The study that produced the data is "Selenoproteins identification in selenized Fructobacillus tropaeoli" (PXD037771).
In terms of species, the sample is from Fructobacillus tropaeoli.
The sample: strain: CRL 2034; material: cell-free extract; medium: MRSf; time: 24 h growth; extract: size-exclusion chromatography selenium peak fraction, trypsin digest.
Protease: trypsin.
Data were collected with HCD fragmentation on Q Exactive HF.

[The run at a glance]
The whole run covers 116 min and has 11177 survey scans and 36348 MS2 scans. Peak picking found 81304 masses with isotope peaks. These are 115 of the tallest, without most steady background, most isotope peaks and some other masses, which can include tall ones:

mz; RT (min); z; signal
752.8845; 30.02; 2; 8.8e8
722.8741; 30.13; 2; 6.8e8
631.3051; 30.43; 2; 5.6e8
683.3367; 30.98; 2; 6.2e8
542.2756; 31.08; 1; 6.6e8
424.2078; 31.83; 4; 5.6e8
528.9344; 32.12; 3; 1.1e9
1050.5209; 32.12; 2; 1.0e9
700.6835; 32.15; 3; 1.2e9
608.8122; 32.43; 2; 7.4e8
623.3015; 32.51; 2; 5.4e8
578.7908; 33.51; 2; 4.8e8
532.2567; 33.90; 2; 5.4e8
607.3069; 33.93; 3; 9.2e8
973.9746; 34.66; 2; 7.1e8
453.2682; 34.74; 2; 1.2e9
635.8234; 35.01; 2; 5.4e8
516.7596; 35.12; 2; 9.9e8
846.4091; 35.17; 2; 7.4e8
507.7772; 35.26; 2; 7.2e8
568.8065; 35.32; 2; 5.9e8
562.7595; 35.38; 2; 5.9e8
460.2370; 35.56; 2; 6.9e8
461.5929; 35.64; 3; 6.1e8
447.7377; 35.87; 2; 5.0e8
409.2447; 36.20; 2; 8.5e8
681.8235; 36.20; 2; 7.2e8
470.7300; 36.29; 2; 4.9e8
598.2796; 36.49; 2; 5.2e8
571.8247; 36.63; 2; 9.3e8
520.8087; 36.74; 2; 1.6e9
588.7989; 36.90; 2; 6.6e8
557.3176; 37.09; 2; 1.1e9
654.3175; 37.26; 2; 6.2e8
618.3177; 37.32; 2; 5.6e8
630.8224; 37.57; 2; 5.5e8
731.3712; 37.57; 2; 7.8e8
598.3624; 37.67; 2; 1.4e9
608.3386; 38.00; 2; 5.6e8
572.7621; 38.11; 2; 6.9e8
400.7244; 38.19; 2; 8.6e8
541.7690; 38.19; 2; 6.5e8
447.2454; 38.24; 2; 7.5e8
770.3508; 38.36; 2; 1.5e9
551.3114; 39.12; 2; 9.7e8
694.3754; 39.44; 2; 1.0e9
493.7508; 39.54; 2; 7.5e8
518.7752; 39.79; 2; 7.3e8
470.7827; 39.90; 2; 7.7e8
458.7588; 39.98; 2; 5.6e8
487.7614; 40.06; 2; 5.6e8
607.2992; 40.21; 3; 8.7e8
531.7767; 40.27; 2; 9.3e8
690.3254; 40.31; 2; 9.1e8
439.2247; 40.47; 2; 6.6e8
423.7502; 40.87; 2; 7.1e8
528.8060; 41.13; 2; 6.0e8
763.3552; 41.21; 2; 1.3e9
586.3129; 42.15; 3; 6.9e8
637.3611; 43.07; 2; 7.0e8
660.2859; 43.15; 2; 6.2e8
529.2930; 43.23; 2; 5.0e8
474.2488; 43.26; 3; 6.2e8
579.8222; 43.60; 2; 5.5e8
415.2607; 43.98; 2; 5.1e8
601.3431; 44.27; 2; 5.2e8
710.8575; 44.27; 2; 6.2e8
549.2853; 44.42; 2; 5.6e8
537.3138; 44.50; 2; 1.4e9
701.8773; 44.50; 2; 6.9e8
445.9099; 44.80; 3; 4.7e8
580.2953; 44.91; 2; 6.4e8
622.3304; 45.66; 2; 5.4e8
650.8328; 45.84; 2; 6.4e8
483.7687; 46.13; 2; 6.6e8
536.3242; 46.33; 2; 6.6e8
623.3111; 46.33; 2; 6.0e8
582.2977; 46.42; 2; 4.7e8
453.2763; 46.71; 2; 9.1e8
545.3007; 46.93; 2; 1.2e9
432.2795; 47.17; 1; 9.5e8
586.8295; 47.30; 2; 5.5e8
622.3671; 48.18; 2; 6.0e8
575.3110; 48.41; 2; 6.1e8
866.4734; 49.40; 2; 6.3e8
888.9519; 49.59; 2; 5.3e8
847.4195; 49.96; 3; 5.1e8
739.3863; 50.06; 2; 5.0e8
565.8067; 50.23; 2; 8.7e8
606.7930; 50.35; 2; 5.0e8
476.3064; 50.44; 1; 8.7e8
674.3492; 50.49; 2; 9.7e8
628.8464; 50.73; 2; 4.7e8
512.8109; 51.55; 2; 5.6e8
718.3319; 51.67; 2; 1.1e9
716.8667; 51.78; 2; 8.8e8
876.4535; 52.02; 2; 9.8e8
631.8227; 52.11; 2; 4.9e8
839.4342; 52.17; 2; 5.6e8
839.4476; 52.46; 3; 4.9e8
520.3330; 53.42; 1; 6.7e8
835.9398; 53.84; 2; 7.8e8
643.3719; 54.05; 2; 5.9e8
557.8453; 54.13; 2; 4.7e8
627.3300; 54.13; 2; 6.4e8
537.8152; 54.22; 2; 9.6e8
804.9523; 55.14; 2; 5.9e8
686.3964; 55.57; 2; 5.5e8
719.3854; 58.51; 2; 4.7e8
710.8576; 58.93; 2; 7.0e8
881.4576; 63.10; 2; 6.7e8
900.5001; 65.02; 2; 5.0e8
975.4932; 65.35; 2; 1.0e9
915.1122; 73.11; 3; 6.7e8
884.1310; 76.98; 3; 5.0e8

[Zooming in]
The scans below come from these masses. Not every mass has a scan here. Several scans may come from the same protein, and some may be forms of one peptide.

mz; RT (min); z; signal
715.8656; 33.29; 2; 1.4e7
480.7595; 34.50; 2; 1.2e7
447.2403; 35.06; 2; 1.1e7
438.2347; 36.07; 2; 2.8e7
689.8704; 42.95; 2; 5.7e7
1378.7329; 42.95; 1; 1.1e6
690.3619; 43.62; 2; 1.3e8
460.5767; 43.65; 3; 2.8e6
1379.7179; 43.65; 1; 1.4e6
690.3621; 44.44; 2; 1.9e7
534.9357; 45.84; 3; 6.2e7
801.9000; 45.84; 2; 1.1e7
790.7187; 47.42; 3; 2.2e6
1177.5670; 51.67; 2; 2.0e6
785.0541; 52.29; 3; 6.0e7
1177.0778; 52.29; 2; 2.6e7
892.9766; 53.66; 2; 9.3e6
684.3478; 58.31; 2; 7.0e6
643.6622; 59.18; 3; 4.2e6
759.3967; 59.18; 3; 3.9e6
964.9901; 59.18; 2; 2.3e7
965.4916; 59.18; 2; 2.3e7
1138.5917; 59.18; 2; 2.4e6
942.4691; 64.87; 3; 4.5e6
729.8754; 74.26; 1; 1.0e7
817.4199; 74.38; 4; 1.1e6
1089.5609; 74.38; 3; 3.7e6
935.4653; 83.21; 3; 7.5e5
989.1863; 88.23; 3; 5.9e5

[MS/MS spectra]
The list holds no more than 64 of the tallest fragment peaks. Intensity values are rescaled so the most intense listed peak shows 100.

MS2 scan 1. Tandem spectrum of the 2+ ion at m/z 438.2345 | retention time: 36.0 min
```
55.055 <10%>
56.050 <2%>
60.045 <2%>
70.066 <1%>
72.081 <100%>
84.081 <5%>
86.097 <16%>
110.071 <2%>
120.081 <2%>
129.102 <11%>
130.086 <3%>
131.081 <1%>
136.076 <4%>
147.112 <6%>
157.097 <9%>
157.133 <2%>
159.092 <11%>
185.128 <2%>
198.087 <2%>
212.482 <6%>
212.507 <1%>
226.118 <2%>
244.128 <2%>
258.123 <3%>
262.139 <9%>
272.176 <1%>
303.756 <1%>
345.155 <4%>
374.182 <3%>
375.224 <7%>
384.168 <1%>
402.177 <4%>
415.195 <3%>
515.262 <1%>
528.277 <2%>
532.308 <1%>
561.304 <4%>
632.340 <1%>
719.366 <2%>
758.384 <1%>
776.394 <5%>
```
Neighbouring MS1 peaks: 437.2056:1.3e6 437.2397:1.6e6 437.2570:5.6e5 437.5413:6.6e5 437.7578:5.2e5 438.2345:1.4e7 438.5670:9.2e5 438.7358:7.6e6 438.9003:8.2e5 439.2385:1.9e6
Call: VGSAWIDK - 99%
Source protein: Xanthine/uracil permease (UraA) (R53137_KAKDMLNK_00969, A0ABN9YTB6)
Fragment matches: 147.112 is y1, 262.139 is y2, 375.224 is y3, 561.304 is y4, 632.340 is y5, 719.366 is y6, 776.394 is y7, 157.097 is b2, 244.128 is b3, 130.086 is y1-NH3, 758.384 is y7-H2O, 226.118 is b3-H2O, 129.102 is a2, 258.123 is internal AW, 345.155 is internal SAW, 402.177 is internal GSAW, 415.195 is internal WID, 60.045 is imm S, 72.081 is imm V, 84.081 is imm K-NH3, 86.097 is imm L/I, 159.092 is imm W

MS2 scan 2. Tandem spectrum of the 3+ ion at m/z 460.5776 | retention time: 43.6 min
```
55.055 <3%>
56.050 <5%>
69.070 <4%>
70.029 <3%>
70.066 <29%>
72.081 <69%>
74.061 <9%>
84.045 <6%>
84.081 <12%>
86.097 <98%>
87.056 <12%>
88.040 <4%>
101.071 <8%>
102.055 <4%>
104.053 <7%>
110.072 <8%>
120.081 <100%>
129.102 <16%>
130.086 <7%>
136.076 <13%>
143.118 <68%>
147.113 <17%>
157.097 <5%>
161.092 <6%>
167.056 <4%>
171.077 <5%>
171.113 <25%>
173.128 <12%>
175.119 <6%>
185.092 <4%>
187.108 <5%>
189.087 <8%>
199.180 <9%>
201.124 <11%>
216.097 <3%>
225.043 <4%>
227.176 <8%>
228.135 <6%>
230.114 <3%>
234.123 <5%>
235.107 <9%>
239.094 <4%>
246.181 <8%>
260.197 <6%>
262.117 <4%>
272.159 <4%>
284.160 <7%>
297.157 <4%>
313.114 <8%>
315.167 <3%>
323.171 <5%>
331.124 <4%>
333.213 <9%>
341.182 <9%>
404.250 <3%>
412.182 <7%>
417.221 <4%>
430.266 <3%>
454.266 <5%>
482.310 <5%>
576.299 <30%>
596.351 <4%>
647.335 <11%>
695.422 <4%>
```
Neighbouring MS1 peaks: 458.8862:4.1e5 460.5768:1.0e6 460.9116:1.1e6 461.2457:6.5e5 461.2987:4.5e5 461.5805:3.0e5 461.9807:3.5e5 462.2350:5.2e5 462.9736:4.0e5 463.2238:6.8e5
Call: AVTSINFAN[Deamidated]GASVK - 98%
Source protein: Exopolysaccharide export protein/domain GumC/Wzc1 (GumC) (R53137_KAKDMLNK_00104, A0ABN9YNG7)
Fragment matches: 147.113 is y1, 74.061 is y1^2, 246.181 is y2, 333.213 is y3, 404.250 is y4, 576.299 is y6, 647.335 is y7, 171.113 is b2, 272.159 is b3, 129.102 is y1-H2O, 130.086 is y1-NH3, 315.167 is y7-H2O^2, 341.182 is b4-H2O, 454.266 is b5-H2O, 143.118 is a2, 161.092 is internal TS-CO, 171.077 is internal TS-H2O, 173.128 is internal VT-CO, 187.108 is internal SV, 189.087 is internal TS, 201.124 is internal VT, 216.097 is internal GAS, 228.135 is internal IN, 234.123 is internal NF-CO, 262.117 is internal NF, 331.124 is internal N[Deamidated]GAS, 72.081 is imm V, 84.081 is imm K-NH3, 86.097 is imm L/I, 87.056 is imm N, 120.081 is imm F

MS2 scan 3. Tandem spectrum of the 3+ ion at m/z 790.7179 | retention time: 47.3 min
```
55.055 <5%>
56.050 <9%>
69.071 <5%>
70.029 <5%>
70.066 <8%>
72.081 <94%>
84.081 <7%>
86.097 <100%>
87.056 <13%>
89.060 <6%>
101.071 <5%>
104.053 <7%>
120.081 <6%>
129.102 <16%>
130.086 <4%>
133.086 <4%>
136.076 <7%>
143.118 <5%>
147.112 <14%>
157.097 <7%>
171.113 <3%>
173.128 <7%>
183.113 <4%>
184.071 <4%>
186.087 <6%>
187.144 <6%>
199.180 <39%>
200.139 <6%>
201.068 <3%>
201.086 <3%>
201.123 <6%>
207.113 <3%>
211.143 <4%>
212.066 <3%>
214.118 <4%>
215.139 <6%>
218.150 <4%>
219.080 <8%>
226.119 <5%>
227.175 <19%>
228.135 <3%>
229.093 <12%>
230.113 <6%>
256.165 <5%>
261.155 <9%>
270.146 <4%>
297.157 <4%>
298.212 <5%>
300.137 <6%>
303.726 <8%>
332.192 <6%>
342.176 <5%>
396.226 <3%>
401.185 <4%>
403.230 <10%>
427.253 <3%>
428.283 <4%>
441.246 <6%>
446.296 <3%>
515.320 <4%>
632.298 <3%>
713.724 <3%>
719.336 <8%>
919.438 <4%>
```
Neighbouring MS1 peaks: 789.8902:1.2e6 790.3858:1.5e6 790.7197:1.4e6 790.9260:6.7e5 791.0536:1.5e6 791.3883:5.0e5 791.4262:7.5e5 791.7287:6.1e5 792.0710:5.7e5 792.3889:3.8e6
Call: VGVGQYTSM[Oxidation]AVNNISLSNDAANK as its M+1 isotope - 85% / something unlisted - 15%
Source protein: Exopolysaccharide export protein/domain GumC/Wzc1 (GumC) (R53137_KAKDMLNK_00104, A0ABN9YNG7)
Fragment matches: 147.112 is y1, 261.155 is y2, 332.192 is y3, 403.230 is y4, 632.298 is y6, 719.336 is y7, 919.438 is y9, 157.097 is b2, 256.165 is b3, 441.246 is b5, 130.086 is y1-NH3, 129.102 is a2, 143.118 is internal AV-CO, 171.113 is internal AV, 173.128 is internal IS-CO, 183.113 is internal IS-H2O, 186.087 is internal GQ, 200.139 is internal NI-CO, 201.123 is internal IS, 214.118 is internal VN, 219.080 is internal M[Oxidation]A, 228.135 is internal NI, 229.093 is internal NN, 342.176 is internal NNI, 72.081 is imm V, 84.081 is imm K-NH3, 86.097 is imm L/I, 87.056 is imm N, 101.071 is imm Q, 104.053 is imm M, 136.076 is imm Y

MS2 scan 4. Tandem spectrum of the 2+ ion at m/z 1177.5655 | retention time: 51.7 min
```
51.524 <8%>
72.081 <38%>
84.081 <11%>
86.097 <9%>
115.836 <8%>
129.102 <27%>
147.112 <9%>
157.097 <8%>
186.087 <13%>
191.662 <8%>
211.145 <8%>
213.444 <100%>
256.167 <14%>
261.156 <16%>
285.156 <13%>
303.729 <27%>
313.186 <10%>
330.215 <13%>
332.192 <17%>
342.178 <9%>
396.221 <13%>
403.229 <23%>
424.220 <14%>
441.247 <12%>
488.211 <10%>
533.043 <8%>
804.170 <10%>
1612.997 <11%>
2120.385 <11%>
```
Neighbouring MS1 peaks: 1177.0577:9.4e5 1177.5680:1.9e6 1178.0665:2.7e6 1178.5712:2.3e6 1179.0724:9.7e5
Call: VGVGQYTSMAVNN[Deamidated]ISLSNDAANK - 35% / VGVGQYTSMAVN[Deamidated]NISLSNDAANK - 30% / VGVGQYTSMAVNNISLSN[Deamidated]DAANK - 25%
Source protein: Exopolysaccharide export protein/domain GumC/Wzc1 (GumC) (R53137_KAKDMLNK_00104, A0ABN9YNG7)
Fragment matches for the first candidate: 147.112 is y1, 261.156 is y2, 332.192 is y3, 403.229 is y4, 157.097 is b2, 256.167 is b3, 313.186 is b4, 441.247 is b5, 424.220 is b5-NH3, 129.102 is a2, 186.087 is internal GQ, 285.156 is internal VGQ, 342.178 is internal GVGQ, 72.081 is imm V, 84.081 is imm K-NH3, 86.097 is imm L/I

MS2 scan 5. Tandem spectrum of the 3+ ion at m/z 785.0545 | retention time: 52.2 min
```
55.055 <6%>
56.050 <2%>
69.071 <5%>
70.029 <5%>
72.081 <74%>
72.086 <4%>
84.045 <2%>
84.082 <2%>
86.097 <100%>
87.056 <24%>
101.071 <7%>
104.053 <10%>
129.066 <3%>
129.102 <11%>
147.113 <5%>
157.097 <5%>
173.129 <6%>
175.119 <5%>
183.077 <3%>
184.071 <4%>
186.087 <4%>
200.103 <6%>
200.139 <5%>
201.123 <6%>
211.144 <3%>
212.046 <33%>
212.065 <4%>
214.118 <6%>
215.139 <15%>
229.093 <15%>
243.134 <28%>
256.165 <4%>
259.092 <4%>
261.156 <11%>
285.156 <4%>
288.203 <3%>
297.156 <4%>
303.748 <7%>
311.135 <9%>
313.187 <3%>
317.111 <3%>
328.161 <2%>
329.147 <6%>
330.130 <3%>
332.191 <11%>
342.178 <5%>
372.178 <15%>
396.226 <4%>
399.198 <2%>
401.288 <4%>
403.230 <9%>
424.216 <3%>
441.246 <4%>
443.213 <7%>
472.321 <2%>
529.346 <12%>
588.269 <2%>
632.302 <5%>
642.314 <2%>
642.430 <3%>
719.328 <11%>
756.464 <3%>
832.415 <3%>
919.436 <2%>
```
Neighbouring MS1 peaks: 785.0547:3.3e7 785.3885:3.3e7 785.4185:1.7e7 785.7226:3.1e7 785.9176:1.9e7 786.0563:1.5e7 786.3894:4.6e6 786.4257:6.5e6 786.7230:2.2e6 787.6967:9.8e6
Call: VGVGQYTSMAVNNISLSNDAANK - 99%
Source protein: Exopolysaccharide export protein/domain GumC/Wzc1 (GumC) (R53137_KAKDMLNK_00104, A0ABN9YNG7)
Fragment matches: 147.113 is y1, 261.156 is y2, 332.191 is y3, 403.230 is y4, 632.302 is y6, 719.328 is y7, 832.415 is y8, 919.436 is y9, 157.097 is b2, 256.165 is b3, 313.187 is b4, 441.246 is b5, 424.216 is b5-NH3, 129.102 is a2, 173.129 is internal IS-CO, 186.087 is internal GQ, 201.123 is internal IS, 214.118 is internal VN, 229.093 is internal NN, 285.156 is internal VGQ, 317.111 is internal SND, 328.161 is internal VNN, 342.178 is internal NNI, 399.198 is internal AVNN, 72.081 is imm V, 84.045 is imm Q-NH3, 84.082 is imm K-NH3, 86.097 is imm L/I, 87.056 is imm N, 101.071 is imm Q, 104.053 is imm M

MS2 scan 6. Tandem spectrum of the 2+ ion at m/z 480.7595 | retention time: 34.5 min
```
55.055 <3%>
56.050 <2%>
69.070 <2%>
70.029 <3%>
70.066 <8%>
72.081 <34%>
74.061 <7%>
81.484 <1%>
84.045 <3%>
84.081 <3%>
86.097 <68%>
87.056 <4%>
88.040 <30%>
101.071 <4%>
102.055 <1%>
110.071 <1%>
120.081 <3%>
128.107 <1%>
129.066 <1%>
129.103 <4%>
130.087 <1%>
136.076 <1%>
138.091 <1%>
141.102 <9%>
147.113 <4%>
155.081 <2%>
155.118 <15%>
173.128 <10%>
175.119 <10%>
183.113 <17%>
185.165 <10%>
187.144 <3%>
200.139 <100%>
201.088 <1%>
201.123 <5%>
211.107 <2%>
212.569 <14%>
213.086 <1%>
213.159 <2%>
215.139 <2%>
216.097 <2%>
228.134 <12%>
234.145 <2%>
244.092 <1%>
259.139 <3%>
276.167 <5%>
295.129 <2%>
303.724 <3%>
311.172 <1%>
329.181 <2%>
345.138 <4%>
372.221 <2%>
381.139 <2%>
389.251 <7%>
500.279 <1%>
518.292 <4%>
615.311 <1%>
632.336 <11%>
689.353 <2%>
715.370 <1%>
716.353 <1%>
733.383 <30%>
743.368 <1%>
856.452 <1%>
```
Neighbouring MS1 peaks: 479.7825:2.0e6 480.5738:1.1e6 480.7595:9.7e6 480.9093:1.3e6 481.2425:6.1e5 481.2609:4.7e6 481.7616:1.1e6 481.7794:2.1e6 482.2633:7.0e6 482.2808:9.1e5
Call: NITNELTR - 99%
Source protein: Exopolysaccharide export protein/domain GumC/Wzc1 (GumC) (R53137_KAKDMLNK_00104, A0ABN9YNG7)
Fragment matches: 175.119 is y1, 276.167 is y2, 389.251 is y3, 518.292 is y4, 632.336 is y5, 733.383 is y6, 228.134 is b2, 329.181 is b3, 259.139 is y2-NH3, 372.221 is y3-NH3, 500.279 is y4-H2O, 615.311 is y5-NH3, 715.370 is y6-H2O, 716.353 is y6-NH3, 211.107 is b2-NH3, 311.172 is b3-H2O, 87.056 is a1, 200.139 is a2, 187.144 is internal IT-CO, 215.139 is internal IT, 216.097 is internal TN, 244.092 is internal NE, 345.138 is internal TNE, 74.061 is imm T, 84.045 is imm E-H2O, 86.097 is imm L/I, 102.055 is imm E

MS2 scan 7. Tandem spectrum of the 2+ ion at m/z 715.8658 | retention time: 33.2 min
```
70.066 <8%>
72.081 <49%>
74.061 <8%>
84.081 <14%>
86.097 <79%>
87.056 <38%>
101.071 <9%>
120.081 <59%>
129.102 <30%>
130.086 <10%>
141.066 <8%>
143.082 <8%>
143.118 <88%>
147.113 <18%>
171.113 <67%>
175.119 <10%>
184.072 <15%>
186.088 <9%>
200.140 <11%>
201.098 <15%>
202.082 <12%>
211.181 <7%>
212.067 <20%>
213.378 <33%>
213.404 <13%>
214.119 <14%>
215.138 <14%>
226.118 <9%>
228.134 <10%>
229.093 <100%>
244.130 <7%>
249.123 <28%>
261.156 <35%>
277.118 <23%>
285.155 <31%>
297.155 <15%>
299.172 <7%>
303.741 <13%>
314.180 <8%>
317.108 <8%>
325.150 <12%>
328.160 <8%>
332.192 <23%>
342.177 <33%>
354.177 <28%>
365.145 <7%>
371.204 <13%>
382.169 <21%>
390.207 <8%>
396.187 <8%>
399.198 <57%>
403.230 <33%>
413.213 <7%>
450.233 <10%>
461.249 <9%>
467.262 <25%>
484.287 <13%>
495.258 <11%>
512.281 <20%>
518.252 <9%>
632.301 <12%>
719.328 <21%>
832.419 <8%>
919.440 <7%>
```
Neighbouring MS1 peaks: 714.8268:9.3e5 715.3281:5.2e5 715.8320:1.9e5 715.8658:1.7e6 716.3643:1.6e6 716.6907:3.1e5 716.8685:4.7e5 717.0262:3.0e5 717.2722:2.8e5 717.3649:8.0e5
Compared with scan 5, the neutral mass is about 922.42 Da lighter. Shared peaks include that scan's y1, y2, y3, y4, y6, y7, y8 and y9.
Call: AVNNISLSNDAANK - 99%
Source protein: Exopolysaccharide export protein/domain GumC/Wzc1 (GumC) (R53137_KAKDMLNK_00104, A0ABN9YNG7)
Fragment matches: 147.113 is y1, 261.156 is y2, 332.192 is y3, 403.230 is y4, 518.252 is y5, 632.301 is y6, 719.328 is y7, 832.419 is y8, 919.440 is y9, 171.113 is b2, 285.155 is b3, 399.198 is b4, 512.281 is b5, 129.102 is y1-H2O, 130.086 is y1-NH3, 244.130 is y2-NH3, 314.180 is y3-H2O, 382.169 is b4-NH3, 495.258 is b5-NH3, 143.118 is a2, 371.204 is a4, 484.287 is a5, 143.082 is internal AA, 184.072 is internal SN-H2O, 186.088 is internal AN, 200.140 is internal NI-CO, 201.098 is internal NN-CO, 202.082 is internal SN, 214.119 is internal VN, 228.134 is internal NI, 229.093 is internal NN, 317.108 is internal SND, 328.160 is internal VNN, 342.177 is internal NNI, 72.081 is imm V, 84.081 is imm K-NH3, 86.097 is imm L/I, 87.056 is imm N

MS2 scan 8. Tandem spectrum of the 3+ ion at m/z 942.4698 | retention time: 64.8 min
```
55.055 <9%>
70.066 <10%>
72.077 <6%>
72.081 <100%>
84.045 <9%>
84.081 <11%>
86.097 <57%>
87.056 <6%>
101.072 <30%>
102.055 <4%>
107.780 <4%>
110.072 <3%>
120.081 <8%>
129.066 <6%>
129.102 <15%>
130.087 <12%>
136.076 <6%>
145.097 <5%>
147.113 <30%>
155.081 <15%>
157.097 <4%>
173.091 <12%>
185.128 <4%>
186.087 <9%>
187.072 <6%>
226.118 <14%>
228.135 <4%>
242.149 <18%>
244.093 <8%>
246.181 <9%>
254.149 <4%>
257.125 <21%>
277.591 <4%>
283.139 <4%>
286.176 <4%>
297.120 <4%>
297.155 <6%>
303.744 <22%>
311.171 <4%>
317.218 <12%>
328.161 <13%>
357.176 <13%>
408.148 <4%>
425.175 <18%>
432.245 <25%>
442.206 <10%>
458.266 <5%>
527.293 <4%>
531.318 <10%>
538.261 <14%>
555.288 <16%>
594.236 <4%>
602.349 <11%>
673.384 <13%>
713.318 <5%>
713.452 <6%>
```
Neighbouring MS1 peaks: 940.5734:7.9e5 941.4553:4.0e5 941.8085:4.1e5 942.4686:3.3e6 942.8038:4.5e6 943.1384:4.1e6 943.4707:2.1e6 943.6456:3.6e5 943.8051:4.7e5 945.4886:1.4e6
Call: unidentified

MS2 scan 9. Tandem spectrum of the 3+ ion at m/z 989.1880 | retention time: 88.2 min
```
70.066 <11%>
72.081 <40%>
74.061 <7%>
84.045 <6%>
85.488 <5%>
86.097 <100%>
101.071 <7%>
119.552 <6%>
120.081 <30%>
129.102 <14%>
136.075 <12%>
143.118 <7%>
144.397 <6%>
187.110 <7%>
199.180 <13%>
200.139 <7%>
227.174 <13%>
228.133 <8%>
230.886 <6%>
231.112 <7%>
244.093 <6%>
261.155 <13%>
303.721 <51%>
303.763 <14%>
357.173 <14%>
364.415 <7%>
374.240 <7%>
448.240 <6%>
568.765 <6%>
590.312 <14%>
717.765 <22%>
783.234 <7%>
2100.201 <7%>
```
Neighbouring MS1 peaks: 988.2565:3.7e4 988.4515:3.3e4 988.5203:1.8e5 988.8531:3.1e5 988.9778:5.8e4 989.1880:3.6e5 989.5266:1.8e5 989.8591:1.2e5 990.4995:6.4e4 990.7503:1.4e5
Call: no peptide assigned

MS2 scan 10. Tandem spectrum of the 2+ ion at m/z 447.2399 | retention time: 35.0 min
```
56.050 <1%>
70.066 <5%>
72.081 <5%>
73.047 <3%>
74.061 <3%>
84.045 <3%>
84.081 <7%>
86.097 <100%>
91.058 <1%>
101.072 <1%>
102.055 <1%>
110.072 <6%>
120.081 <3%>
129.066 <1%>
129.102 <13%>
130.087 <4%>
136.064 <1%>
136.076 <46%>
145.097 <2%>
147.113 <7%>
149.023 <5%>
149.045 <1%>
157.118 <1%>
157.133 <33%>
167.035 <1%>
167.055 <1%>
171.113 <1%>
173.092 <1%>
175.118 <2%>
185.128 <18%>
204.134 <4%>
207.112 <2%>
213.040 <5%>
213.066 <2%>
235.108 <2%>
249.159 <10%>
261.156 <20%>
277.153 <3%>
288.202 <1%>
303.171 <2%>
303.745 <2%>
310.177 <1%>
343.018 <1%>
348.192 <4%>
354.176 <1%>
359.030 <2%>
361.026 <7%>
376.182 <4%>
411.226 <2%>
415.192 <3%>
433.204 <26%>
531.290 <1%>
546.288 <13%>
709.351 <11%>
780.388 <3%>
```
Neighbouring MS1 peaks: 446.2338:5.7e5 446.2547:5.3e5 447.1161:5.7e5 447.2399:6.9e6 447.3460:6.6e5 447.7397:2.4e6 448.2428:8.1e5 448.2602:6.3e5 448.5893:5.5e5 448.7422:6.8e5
Call: LAYLGN[Deamidated]GGK - 99%
Source protein: Exopolysaccharide export protein/domain GumC/Wzc1 (GumC) (R53137_KAKDMLNK_00104, A0ABN9YNG7)
Fragment matches: 147.113 is y1, 204.134 is y2, 261.156 is y3, 376.182 is y4, 433.204 is y5, 546.288 is y6, 709.351 is y7, 780.388 is y8, 185.128 is b2, 348.192 is b3, 129.102 is y1-H2O, 130.087 is y1-NH3, 157.133 is a2, 171.113 is internal LG, 207.112 is internal AY-CO, 235.108 is internal AY, 249.159 is internal YL-CO, 277.153 is internal YL, 84.081 is imm K-NH3, 86.097 is imm L/I, 136.076 is imm Y

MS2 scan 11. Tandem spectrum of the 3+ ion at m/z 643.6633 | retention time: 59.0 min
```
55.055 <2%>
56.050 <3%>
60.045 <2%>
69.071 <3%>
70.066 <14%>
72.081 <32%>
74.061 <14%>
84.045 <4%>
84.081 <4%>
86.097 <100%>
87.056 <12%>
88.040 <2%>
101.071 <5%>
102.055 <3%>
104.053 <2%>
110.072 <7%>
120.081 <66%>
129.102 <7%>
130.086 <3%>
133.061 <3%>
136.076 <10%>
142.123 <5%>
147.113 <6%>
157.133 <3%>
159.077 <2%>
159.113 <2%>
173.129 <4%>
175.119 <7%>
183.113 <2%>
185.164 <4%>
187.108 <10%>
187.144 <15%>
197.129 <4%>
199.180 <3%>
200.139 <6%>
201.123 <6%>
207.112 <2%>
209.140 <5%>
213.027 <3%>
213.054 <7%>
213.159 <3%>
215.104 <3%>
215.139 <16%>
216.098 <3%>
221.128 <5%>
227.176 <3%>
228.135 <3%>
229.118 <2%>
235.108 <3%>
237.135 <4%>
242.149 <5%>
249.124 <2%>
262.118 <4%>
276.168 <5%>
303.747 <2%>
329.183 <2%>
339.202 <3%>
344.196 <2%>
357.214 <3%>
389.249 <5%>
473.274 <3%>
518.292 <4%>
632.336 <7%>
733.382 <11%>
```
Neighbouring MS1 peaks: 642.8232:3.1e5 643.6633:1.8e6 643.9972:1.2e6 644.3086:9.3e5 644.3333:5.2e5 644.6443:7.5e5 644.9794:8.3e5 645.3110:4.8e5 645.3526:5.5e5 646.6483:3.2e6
Compared with scan 6, this peptide measures about 968.46 Da heavier. Shared peaks include that scan's y1, y2, y3, y4, y5 and y6.
Call: ITFSGTNTFNITNELTR - 90%
Source protein: Exopolysaccharide export protein/domain GumC/Wzc1 (GumC) (R53137_KAKDMLNK_00104, A0ABN9YNG7)
Fragment matches: 175.119 is y1, 276.168 is y2, 389.249 is y3, 518.292 is y4, 632.336 is y5, 733.382 is y6, 215.139 is b2, 197.129 is b2-H2O, 344.196 is b3-H2O, 187.144 is a2, 159.077 is internal GT, 200.139 is internal NI-CO, 207.112 is internal FS-CO, 216.098 is internal TN, 221.128 is internal TF-CO, 228.135 is internal NI, 235.108 is internal FS, 249.124 is internal TF, 262.118 is internal FN, 329.183 is internal NIT, 60.045 is imm S, 74.061 is imm T, 84.045 is imm E-H2O, 86.097 is imm L/I, 87.056 is imm N, 102.055 is imm E, 120.081 is imm F

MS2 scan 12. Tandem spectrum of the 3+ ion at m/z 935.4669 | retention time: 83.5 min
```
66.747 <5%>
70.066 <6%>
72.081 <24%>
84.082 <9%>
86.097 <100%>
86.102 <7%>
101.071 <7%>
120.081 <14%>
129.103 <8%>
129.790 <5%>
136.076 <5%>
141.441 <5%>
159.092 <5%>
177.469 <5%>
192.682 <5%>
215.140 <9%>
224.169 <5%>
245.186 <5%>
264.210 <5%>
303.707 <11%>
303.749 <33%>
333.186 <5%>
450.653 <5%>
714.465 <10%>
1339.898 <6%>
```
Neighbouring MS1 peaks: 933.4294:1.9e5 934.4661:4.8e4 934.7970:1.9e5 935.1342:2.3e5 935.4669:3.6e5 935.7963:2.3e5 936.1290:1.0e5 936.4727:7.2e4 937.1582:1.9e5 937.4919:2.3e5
Call: no peptide assigned

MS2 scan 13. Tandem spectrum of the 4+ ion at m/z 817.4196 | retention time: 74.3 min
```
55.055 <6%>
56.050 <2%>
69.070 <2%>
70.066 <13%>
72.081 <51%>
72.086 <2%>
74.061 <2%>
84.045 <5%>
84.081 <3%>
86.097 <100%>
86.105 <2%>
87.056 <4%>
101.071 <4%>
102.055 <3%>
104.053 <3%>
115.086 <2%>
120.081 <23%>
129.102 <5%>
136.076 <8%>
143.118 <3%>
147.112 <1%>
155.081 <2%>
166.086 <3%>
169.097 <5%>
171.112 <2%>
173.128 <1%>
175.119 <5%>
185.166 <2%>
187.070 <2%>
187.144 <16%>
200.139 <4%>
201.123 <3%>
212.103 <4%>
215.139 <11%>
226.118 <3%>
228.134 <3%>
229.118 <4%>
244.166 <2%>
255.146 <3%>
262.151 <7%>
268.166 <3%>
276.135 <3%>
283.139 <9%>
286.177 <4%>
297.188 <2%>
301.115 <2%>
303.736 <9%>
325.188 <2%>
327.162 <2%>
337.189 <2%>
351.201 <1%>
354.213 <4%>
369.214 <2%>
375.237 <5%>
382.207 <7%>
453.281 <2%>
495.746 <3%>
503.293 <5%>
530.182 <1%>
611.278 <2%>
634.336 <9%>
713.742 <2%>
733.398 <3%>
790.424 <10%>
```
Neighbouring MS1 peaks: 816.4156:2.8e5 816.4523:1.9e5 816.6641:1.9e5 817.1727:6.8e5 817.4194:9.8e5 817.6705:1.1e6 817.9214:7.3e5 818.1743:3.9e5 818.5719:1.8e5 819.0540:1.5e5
Call: TLAGDGAASVFAGLVGGPAVTSYGENIGVMQLSR as its M+1 isotope - 90%
Source protein: Xanthine/uracil permease (UraA) (R53137_KAKDMLNK_00969, A0ABN9YTB6)
Fragment matches: 175.119 is y1, 262.151 is y2, 375.237 is y3, 503.293 is y4, 634.336 is y5, 733.398 is y6, 790.424 is y7, 215.139 is b2, 286.177 is b3, 268.166 is b3-H2O, 325.188 is b4-H2O, 74.061 is a1, 187.144 is a2, 143.118 is internal GL-CO, 155.081 is internal GP, 169.097 is internal PA, 171.112 is internal GL, 173.128 is internal VT-CO, 187.070 is internal GE, 200.139 is internal NI-CO, 201.123 is internal VT, 212.103 is internal GGP, 226.118 is internal GPA, 228.134 is internal NI, 276.135 is internal FAG, 283.139 is internal GGPA, 301.115 is internal GEN, 369.214 is internal PAVT, 70.066 is imm P, 72.081 is imm V, 84.045 is imm E-H2O, 86.097 is imm L/I, 87.056 is imm N, 101.071 is imm Q, 102.055 is imm E, 104.053 is imm M, 120.081 is imm F, 136.076 is imm Y

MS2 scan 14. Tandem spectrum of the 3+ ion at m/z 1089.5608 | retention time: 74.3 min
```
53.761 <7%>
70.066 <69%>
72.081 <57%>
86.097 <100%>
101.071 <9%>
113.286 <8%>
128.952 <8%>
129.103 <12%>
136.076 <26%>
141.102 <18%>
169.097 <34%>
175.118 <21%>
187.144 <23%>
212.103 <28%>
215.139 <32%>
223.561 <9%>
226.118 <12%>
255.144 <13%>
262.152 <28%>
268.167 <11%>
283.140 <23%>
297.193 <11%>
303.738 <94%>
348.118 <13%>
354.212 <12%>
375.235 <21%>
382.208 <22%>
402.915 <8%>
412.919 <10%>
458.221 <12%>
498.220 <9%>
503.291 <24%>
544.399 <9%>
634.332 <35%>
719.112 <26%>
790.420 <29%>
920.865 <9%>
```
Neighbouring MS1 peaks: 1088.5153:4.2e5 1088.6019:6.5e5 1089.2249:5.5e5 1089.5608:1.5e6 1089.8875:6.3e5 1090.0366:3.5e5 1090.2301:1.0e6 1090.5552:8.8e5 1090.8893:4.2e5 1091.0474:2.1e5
Call: TLAGDGAASVFAGLVGGPAVTSYGENIGVMQLSR as its M+1 isotope - 60% / something unlisted - 40%
Source protein: Xanthine/uracil permease (UraA) (R53137_KAKDMLNK_00969, A0ABN9YTB6), if the peptide is right
Fragment matches: 175.118 is y1, 262.152 is y2, 375.235 is y3, 503.291 is y4, 634.332 is y5, 790.420 is y7, 215.139 is b2, 458.221 is b5, 268.167 is b3-H2O, 187.144 is a2, 141.102 is internal PA-CO, 169.097 is internal PA, 212.103 is internal GGP, 226.118 is internal GPA, 283.140 is internal GGPA, 70.066 is imm P, 72.081 is imm V, 86.097 is imm L/I, 101.071 is imm Q, 136.076 is imm Y

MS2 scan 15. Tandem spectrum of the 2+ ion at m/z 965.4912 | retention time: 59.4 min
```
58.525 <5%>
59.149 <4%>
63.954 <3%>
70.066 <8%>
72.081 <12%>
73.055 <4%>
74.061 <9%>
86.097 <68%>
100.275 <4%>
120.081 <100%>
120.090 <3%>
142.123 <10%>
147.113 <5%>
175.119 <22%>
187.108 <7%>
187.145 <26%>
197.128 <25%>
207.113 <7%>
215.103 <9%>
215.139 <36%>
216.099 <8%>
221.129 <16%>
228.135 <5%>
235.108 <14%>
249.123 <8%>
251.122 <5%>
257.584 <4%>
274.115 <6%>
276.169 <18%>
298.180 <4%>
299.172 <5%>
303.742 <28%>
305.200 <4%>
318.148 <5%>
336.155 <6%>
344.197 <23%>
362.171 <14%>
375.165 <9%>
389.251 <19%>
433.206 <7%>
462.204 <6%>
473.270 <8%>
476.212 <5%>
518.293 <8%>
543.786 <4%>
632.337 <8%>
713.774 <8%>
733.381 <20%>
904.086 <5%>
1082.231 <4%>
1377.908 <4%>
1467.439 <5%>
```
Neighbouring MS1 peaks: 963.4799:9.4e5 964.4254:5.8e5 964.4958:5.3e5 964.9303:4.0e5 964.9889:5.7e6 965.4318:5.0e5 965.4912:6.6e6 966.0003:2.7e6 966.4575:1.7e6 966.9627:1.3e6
Call: ITFSGTNTFNITNELTR as its M+1 isotope - 90%
Source protein: Exopolysaccharide export protein/domain GumC/Wzc1 (GumC) (R53137_KAKDMLNK_00104, A0ABN9YNG7)
Fragment matches: 175.119 is y1, 276.169 is y2, 389.251 is y3, 518.293 is y4, 632.337 is y5, 733.381 is y6, 215.139 is b2, 197.128 is b2-H2O, 344.197 is b3-H2O, 187.145 is a2, 207.113 is internal FS-CO, 216.099 is internal TN, 221.129 is internal TF-CO, 228.135 is internal NI, 235.108 is internal FS, 249.123 is internal TF, 318.148 is internal TFS-H2O, 336.155 is internal TFS, 74.061 is imm T, 86.097 is imm L/I, 120.081 is imm F

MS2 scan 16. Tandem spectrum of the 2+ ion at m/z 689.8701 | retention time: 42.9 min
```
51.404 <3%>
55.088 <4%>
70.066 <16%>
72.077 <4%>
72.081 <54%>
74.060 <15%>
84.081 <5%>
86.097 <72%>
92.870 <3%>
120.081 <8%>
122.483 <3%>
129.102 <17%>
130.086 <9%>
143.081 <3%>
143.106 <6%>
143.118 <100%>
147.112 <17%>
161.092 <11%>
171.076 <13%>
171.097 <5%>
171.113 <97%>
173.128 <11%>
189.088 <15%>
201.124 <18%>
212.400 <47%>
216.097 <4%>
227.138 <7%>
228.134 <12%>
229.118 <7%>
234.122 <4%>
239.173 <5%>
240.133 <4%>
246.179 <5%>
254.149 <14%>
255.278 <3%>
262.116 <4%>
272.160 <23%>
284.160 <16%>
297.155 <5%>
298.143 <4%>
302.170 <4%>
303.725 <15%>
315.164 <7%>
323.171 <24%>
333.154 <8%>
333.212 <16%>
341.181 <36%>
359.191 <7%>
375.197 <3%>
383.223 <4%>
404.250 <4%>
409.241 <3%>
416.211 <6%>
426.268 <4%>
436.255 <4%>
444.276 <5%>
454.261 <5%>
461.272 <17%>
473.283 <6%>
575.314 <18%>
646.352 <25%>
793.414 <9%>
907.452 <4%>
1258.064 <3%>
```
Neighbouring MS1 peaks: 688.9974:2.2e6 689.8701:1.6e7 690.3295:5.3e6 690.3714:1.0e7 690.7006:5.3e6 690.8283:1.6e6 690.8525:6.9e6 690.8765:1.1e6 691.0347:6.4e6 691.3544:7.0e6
Compared with scan 2, this peptide measures about 0.99 Da lighter. Shared peaks include that scan's b2, b3, y1, y2, y3 and y4. Moved by the same mass: scan 2's y6 to 575.314, y7 to 646.352.
Call: AVTSINFANGASVK - 99%
Source protein: Exopolysaccharide export protein/domain GumC/Wzc1 (GumC) (R53137_KAKDMLNK_00104, A0ABN9YNG7)
Fragment matches: 147.112 is y1, 246.179 is y2, 333.212 is y3, 404.250 is y4, 461.272 is y5, 575.314 is y6, 646.352 is y7, 793.414 is y8, 907.452 is y9, 171.113 is b2, 272.160 is b3, 359.191 is b4, 129.102 is y1-H2O, 130.086 is y1-NH3, 315.164 is y7-NH3^2, 254.149 is b3-H2O, 341.181 is b4-H2O, 454.261 is b5-H2O, 143.118 is a2, 161.092 is internal TS-CO, 171.076 is internal TS-H2O, 173.128 is internal VT-CO, 189.088 is internal TS, 201.124 is internal VT, 216.097 is internal GAS, 228.134 is internal IN, 234.122 is internal NF-CO, 262.116 is internal NF, 284.160 is internal TSI-H2O, 302.170 is internal TSI, 333.154 is internal NFA, 416.211 is internal TSIN, 72.081 is imm V, 74.060 is imm T, 84.081 is imm K-NH3, 86.097 is imm L/I, 120.081 is imm F

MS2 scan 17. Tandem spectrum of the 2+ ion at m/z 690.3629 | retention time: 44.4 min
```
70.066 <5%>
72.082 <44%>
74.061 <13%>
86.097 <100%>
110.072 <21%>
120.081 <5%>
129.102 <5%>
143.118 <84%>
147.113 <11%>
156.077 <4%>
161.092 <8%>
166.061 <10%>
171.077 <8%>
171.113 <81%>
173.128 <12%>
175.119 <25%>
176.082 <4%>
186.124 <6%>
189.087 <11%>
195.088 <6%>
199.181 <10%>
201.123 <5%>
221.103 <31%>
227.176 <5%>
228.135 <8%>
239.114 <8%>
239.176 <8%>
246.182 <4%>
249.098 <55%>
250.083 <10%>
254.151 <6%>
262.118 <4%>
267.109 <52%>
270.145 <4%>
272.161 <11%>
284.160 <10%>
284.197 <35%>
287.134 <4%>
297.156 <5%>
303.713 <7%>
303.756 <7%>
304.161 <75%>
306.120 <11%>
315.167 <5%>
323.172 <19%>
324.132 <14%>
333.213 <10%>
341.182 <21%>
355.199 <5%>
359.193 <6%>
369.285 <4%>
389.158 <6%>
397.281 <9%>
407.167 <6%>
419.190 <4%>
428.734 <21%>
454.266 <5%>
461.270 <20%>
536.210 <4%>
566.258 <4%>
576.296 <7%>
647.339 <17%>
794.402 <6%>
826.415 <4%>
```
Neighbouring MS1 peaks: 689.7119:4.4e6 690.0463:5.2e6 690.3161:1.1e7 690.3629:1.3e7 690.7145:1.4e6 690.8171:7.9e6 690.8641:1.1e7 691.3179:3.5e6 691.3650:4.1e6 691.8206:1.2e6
Same neutral mass as scan 2, at another charge. The peaks in common include scan 2's b2, b3, y1, y2, y3, y6 and y7.
Call: AVTSINFAN[Deamidated]GASVK - 99%
Source protein: Exopolysaccharide export protein/domain GumC/Wzc1 (GumC) (R53137_KAKDMLNK_00104, A0ABN9YNG7)
Fragment matches: 147.113 is y1, 246.182 is y2, 333.213 is y3, 461.270 is y5, 576.296 is y6, 647.339 is y7, 794.402 is y8, 171.113 is b2, 272.161 is b3, 359.193 is b4, 129.102 is y1-H2O, 315.167 is y7-H2O^2, 254.151 is b3-H2O, 341.182 is b4-H2O, 454.266 is b5-H2O, 143.118 is a2, 161.092 is internal TS-CO, 171.077 is internal TS-H2O, 173.128 is internal VT-CO, 189.087 is internal TS, 201.123 is internal VT, 228.135 is internal IN, 262.118 is internal NF, 72.082 is imm V, 74.061 is imm T, 86.097 is imm L/I, 120.081 is imm F

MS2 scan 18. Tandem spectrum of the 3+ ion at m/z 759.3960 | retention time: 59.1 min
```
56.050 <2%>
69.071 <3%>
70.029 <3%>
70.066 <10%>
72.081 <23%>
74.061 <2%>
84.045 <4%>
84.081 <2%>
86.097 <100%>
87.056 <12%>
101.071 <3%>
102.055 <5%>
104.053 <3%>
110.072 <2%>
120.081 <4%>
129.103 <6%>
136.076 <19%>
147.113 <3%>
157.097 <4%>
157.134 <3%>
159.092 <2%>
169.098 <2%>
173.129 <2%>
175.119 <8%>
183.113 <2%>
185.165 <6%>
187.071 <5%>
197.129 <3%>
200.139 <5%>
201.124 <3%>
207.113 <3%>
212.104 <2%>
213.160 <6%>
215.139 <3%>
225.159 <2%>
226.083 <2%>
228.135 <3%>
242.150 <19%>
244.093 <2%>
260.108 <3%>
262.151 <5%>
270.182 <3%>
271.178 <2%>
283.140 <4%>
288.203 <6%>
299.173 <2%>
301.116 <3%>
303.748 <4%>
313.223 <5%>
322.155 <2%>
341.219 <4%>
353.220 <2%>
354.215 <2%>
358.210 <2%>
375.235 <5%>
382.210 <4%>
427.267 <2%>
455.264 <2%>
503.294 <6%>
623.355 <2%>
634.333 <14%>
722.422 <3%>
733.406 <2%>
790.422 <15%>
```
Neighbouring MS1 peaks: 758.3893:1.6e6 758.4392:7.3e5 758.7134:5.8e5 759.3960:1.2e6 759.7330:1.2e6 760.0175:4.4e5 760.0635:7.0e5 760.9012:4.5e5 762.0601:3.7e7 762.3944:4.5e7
Call: AGLVGGPAVTSYGENIGVMQLSR - 99%
Source protein: Xanthine/uracil permease (UraA) (R53137_KAKDMLNK_00969, A0ABN9YTB6)
Fragment matches: 175.119 is y1, 262.151 is y2, 375.235 is y3, 503.294 is y4, 634.333 is y5, 733.406 is y6, 790.422 is y7, 242.150 is b3, 341.219 is b4, 455.264 is b6, 623.355 is b8, 722.422 is b9, 358.210 is y3-NH3, 101.071 is a2, 313.223 is a4, 427.267 is a6, 129.103 is internal VG-CO, 157.097 is internal VG, 169.098 is internal PA, 173.129 is internal VT-CO, 183.113 is internal VT-H2O, 185.165 is internal LV-CO, 187.071 is internal GE, 200.139 is internal NI-CO, 201.124 is internal VT, 212.104 is internal GGP, 213.160 is internal LV, 226.083 is internal EN-H2O, 228.135 is internal NI, 244.093 is internal EN, 260.108 is internal MQ, 270.182 is internal GLV, 283.140 is internal GGPA, 301.116 is internal GEN, 70.066 is imm P, 72.081 is imm V, 74.061 is imm T, 84.045 is imm E-H2O, 86.097 is imm L/I, 87.056 is imm N, 102.055 is imm E, 104.053 is imm M, 136.076 is imm Y

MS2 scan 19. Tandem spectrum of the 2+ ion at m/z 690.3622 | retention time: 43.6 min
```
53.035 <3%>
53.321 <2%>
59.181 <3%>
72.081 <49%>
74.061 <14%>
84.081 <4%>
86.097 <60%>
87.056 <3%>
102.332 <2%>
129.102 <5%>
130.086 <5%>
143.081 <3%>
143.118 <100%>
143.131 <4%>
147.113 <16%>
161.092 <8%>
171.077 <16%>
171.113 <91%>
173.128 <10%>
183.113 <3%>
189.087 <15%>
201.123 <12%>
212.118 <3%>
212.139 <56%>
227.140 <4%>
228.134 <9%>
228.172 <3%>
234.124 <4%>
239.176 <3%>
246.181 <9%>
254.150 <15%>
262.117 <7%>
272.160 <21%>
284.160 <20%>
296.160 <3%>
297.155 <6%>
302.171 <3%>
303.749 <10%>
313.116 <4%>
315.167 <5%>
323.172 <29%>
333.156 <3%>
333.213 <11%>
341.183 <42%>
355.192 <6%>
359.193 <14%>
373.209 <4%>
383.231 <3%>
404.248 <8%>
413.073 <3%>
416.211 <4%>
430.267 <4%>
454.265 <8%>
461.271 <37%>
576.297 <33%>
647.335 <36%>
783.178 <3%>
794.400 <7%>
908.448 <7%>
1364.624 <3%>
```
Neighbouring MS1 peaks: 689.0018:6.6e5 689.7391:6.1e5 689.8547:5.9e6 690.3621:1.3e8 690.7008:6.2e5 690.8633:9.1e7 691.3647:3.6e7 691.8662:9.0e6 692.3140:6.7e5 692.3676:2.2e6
The same neutral mass as scan 2, in a different charge state and at about the same time. Recurring here: scan 2's b2, b3, y1, y2, y3, y4, y6 and y7.
Call: AVTSINFAN[Deamidated]GASVK - 99%
Source protein: Exopolysaccharide export protein/domain GumC/Wzc1 (GumC) (R53137_KAKDMLNK_00104, A0ABN9YNG7)
Fragment matches: 147.113 is y1, 246.181 is y2, 333.213 is y3, 404.248 is y4, 461.271 is y5, 576.297 is y6, 647.335 is y7, 794.400 is y8, 908.448 is y9, 171.113 is b2, 272.160 is b3, 359.193 is b4, 129.102 is y1-H2O, 130.086 is y1-NH3, 228.172 is y2-H2O, 315.167 is y7-H2O^2, 254.150 is b3-H2O, 341.183 is b4-H2O, 454.265 is b5-H2O, 143.118 is a2, 161.092 is internal TS-CO, 171.077 is internal TS-H2O, 173.128 is internal VT-CO, 183.113 is internal VT-H2O, 189.087 is internal TS, 201.123 is internal VT, 228.134 is internal IN, 234.124 is internal NF-CO, 262.117 is internal NF, 284.160 is internal TSI-H2O, 302.171 is internal TSI, 333.156 is internal NFA, 416.211 is internal TSIN, 72.081 is imm V, 74.061 is imm T, 84.081 is imm K-NH3, 86.097 is imm L/I, 87.056 is imm N

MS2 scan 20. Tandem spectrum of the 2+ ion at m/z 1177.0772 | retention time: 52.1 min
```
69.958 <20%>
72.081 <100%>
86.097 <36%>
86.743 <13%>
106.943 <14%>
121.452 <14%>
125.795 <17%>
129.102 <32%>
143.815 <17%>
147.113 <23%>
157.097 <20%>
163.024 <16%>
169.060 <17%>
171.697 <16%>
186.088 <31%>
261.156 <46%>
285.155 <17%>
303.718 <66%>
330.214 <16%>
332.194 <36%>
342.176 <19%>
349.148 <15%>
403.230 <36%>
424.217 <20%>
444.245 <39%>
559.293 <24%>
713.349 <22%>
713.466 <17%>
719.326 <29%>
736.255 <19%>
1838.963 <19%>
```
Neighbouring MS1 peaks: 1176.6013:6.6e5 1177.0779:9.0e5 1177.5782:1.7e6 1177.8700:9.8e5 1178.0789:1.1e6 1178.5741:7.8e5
Same neutral mass as scan 5, in a different charge state and at about the same time. Recurring here: that scan's b2, y1, y2, y3, y4 and y7.
Call: VGVGQYTSMAVNNISLSNDAANK - 90%
Source protein: Exopolysaccharide export protein/domain GumC/Wzc1 (GumC) (R53137_KAKDMLNK_00104, A0ABN9YNG7)
Fragment matches: 147.113 is y1, 261.156 is y2, 332.194 is y3, 403.230 is y4, 719.326 is y7, 157.097 is b2, 424.217 is b5-NH3, 129.102 is a2, 186.088 is internal GQ, 285.155 is internal VGQ, 342.176 is internal NNI, 349.148 is internal GQY, 72.081 is imm V, 86.097 is imm L/I

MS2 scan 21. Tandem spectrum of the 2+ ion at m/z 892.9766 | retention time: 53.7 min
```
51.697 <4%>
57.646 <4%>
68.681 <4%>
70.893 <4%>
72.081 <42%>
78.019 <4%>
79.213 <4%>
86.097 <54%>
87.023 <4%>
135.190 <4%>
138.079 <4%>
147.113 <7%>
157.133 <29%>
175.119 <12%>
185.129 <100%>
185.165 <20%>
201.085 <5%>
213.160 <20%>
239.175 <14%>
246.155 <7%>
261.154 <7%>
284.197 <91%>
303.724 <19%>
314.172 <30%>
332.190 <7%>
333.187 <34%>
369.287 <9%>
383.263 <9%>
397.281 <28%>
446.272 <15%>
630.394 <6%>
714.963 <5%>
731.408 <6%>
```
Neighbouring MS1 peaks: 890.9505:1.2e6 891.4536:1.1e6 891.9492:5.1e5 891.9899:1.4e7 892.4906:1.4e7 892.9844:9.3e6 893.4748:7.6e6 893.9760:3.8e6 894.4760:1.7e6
Call: unidentified
Several fragments fit a peptide of similar m/z: ALVIVDEGNQNALLSAR/2 at m/z 891.99, with 175.119 is y1, 185.129 is b2, 246.155 is y2, 284.197 is b3, 333.187 is y3, 397.281 is b4, 446.272 is y4, 630.394 is y6

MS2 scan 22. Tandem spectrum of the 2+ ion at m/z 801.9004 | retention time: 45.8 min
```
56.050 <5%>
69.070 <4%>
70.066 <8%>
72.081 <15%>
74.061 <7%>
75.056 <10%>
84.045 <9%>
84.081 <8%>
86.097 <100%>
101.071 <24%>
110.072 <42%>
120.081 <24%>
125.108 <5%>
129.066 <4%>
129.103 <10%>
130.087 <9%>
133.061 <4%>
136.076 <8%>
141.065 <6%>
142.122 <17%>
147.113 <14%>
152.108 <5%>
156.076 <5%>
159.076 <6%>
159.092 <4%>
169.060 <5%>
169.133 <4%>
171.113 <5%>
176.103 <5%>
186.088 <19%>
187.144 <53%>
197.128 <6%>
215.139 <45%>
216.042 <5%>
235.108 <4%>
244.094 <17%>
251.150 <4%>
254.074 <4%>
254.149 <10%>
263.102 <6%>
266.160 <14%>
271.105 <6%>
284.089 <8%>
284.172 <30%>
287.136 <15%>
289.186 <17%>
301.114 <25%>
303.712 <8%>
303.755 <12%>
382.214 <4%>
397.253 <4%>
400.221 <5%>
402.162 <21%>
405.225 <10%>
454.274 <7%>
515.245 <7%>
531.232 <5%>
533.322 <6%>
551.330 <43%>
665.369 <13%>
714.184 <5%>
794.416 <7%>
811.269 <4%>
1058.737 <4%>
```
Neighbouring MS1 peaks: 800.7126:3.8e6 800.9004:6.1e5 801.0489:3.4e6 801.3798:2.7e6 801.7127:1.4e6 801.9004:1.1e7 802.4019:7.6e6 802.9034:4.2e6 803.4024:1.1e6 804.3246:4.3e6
Call: ITGQDFFENPGLHK - 99%
Source protein: Xanthine/uracil permease (UraA) (R53137_KAKDMLNK_00969, A0ABN9YTB6)
Fragment matches: 147.113 is y1, 284.172 is y2, 397.253 is y3, 454.274 is y4, 551.330 is y5, 665.369 is y6, 794.416 is y7, 215.139 is b2, 400.221 is b4, 515.245 is b5, 129.103 is y1-H2O, 130.087 is y1-NH3, 266.160 is y2-H2O, 197.128 is b2-H2O, 254.149 is b3-H2O, 382.214 is b4-H2O, 187.144 is a2, 141.065 is internal TG-H2O, 159.076 is internal TG, 171.113 is internal GL, 186.088 is internal GQ, 235.108 is internal DF-CO, 244.094 is internal QD, 251.150 is internal LH, 263.102 is internal DF, 287.136 is internal TGQ, 301.114 is internal GQD, 402.162 is internal TGQD, 405.225 is internal PGLH, 70.066 is imm P, 74.061 is imm T, 84.045 is imm E-H2O, 84.081 is imm K-NH3, 86.097 is imm L/I, 101.071 is imm Q, 110.072 is imm H, 120.081 is imm F

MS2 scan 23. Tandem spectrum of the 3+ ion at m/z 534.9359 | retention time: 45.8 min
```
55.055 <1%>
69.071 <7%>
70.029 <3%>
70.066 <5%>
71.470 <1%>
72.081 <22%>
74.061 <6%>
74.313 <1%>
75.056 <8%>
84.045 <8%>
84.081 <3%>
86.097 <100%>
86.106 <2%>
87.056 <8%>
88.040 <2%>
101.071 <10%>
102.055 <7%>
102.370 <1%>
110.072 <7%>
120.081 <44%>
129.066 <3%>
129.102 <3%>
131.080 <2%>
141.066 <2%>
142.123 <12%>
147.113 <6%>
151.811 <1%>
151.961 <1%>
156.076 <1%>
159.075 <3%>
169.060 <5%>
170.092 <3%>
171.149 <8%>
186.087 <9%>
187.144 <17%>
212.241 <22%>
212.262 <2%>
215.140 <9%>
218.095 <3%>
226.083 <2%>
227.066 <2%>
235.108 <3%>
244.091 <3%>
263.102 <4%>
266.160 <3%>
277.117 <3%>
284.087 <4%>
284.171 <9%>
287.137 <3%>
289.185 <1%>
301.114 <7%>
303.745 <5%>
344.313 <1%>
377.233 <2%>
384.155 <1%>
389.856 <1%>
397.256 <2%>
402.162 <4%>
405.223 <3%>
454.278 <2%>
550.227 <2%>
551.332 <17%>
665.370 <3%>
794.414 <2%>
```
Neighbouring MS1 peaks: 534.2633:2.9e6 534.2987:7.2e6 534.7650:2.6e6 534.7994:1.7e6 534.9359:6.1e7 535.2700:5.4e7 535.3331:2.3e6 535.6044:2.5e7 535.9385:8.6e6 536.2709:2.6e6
Same neutral mass as scan 22, in a different charge state and at about the same time. Recurring here: scan 22's b2, y1, y2, y3, y4, y5, y6 and y7.
Call: ITGQDFFENPGLHK - 99%
Source protein: Xanthine/uracil permease (UraA) (R53137_KAKDMLNK_00969, A0ABN9YTB6)
Fragment matches: 147.113 is y1, 74.061 is y1^2, 284.171 is y2, 397.256 is y3, 454.278 is y4, 551.332 is y5, 665.370 is y6, 794.414 is y7, 215.140 is b2, 129.102 is y1-H2O, 266.160 is y2-H2O, 187.144 is a2, 131.080 is internal TG-CO, 141.066 is internal TG-H2O, 159.075 is internal TG, 186.087 is internal GQ, 235.108 is internal DF-CO, 244.091 is internal QD, 263.102 is internal DF, 277.117 is internal FE, 287.137 is internal TGQ, 301.114 is internal GQD, 402.162 is internal TGQD, 405.223 is internal PGLH, 70.066 is imm P, 84.045 is imm E-H2O, 84.081 is imm K-NH3, 86.097 is imm L/I, 87.056 is imm N, 88.040 is imm D, 101.071 is imm Q, 102.055 is imm E, 110.072 is imm H, 120.081 is imm F

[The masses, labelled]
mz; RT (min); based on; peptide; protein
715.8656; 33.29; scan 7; AVNNISLSNDAANK; Exopolysaccharide export protein/domain GumC/Wzc1 (GumC) (A0ABN9YNG7)
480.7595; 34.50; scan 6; NITNELTR; Exopolysaccharide export protein/domain GumC/Wzc1 (GumC) (A0ABN9YNG7)
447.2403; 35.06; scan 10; LAYLGN[Deamidated]GGK; Exopolysaccharide export protein/domain GumC/Wzc1 (GumC) (A0ABN9YNG7)
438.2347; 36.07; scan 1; VGSAWIDK; Xanthine/uracil permease (UraA) (A0ABN9YTB6)
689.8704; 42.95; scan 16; AVTSINFANGASVK; Exopolysaccharide export protein/domain GumC/Wzc1 (GumC) (A0ABN9YNG7)
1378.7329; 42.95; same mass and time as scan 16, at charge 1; AVTSINFANGASVK; Exopolysaccharide export protein/domain GumC/Wzc1 (GumC) (A0ABN9YNG7)
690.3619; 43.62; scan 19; AVTSINFAN[Deamidated]GASVK; Exopolysaccharide export protein/domain GumC/Wzc1 (GumC) (A0ABN9YNG7)
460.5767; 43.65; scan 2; AVTSINFAN[Deamidated]GASVK; Exopolysaccharide export protein/domain GumC/Wzc1 (GumC) (A0ABN9YNG7)
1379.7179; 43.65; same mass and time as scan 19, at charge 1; AVTSINFAN[Deamidated]GASVK; Exopolysaccharide export protein/domain GumC/Wzc1 (GumC) (A0ABN9YNG7)
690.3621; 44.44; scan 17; AVTSINFAN[Deamidated]GASVK; Exopolysaccharide export protein/domain GumC/Wzc1 (GumC) (A0ABN9YNG7)
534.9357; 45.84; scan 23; ITGQDFFENPGLHK; Xanthine/uracil permease (UraA) (A0ABN9YTB6)
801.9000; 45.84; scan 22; ITGQDFFENPGLHK; Xanthine/uracil permease (UraA) (A0ABN9YTB6)
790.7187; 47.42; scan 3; VGVGQYTSM[Oxidation]AVNNISLSNDAANK as its M+1 isotope; Exopolysaccharide export protein/domain GumC/Wzc1 (GumC) (A0ABN9YNG7)
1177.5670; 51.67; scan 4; VGVGQYTSMAVNN[Deamidated]ISLSNDAANK (uncertain); Exopolysaccharide export protein/domain GumC/Wzc1 (GumC) (A0ABN9YNG7)
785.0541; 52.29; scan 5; VGVGQYTSMAVNNISLSNDAANK; Exopolysaccharide export protein/domain GumC/Wzc1 (GumC) (A0ABN9YNG7)
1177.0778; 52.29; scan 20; VGVGQYTSMAVNNISLSNDAANK; Exopolysaccharide export protein/domain GumC/Wzc1 (GumC) (A0ABN9YNG7)
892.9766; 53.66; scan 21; no label; -
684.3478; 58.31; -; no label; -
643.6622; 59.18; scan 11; ITFSGTNTFNITNELTR; Exopolysaccharide export protein/domain GumC/Wzc1 (GumC) (A0ABN9YNG7)
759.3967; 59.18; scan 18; AGLVGGPAVTSYGENIGVMQLSR; Xanthine/uracil permease (UraA) (A0ABN9YTB6)
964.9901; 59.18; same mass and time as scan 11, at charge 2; ITFSGTNTFNITNELTR; Exopolysaccharide export protein/domain GumC/Wzc1 (GumC) (A0ABN9YNG7)
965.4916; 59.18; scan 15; ITFSGTNTFNITNELTR as its M+1 isotope; Exopolysaccharide export protein/domain GumC/Wzc1 (GumC) (A0ABN9YNG7)
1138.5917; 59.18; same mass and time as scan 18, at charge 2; AGLVGGPAVTSYGENIGVMQLSR; Xanthine/uracil permease (UraA) (A0ABN9YTB6)
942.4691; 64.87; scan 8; no label; -
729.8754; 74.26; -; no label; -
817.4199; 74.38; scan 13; TLAGDGAASVFAGLVGGPAVTSYGENIGVMQLSR as its M+1 isotope; Xanthine/uracil permease (UraA) (A0ABN9YTB6)
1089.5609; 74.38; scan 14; TLAGDGAASVFAGLVGGPAVTSYGENIGVMQLSR as its M+1 isotope (uncertain); Xanthine/uracil permease (UraA) (A0ABN9YTB6), if the peptide is right
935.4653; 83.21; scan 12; no label; -
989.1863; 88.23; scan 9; no label; -

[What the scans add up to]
- Scans 1, 13, 18, 22 and 23: 4 peptides of Xanthine/uracil permease (UraA) (R53137_KAKDMLNK_00969, A0ABN9YTB6). These scans cover residues 117-124 and 264-311 of its 427 residues. Scan 14 may belong here too.
- Scans 2, 3, 4, 5, 6, 7, 10, 11, 15, 16, 17, 19 and 20: 6 peptides of Exopolysaccharide export protein/domain GumC/Wzc1 (GumC) (R53137_KAKDMLNK_00104, A0ABN9YNG7). These scans cover residues 19-41 and 46-85 of its 5165 residues.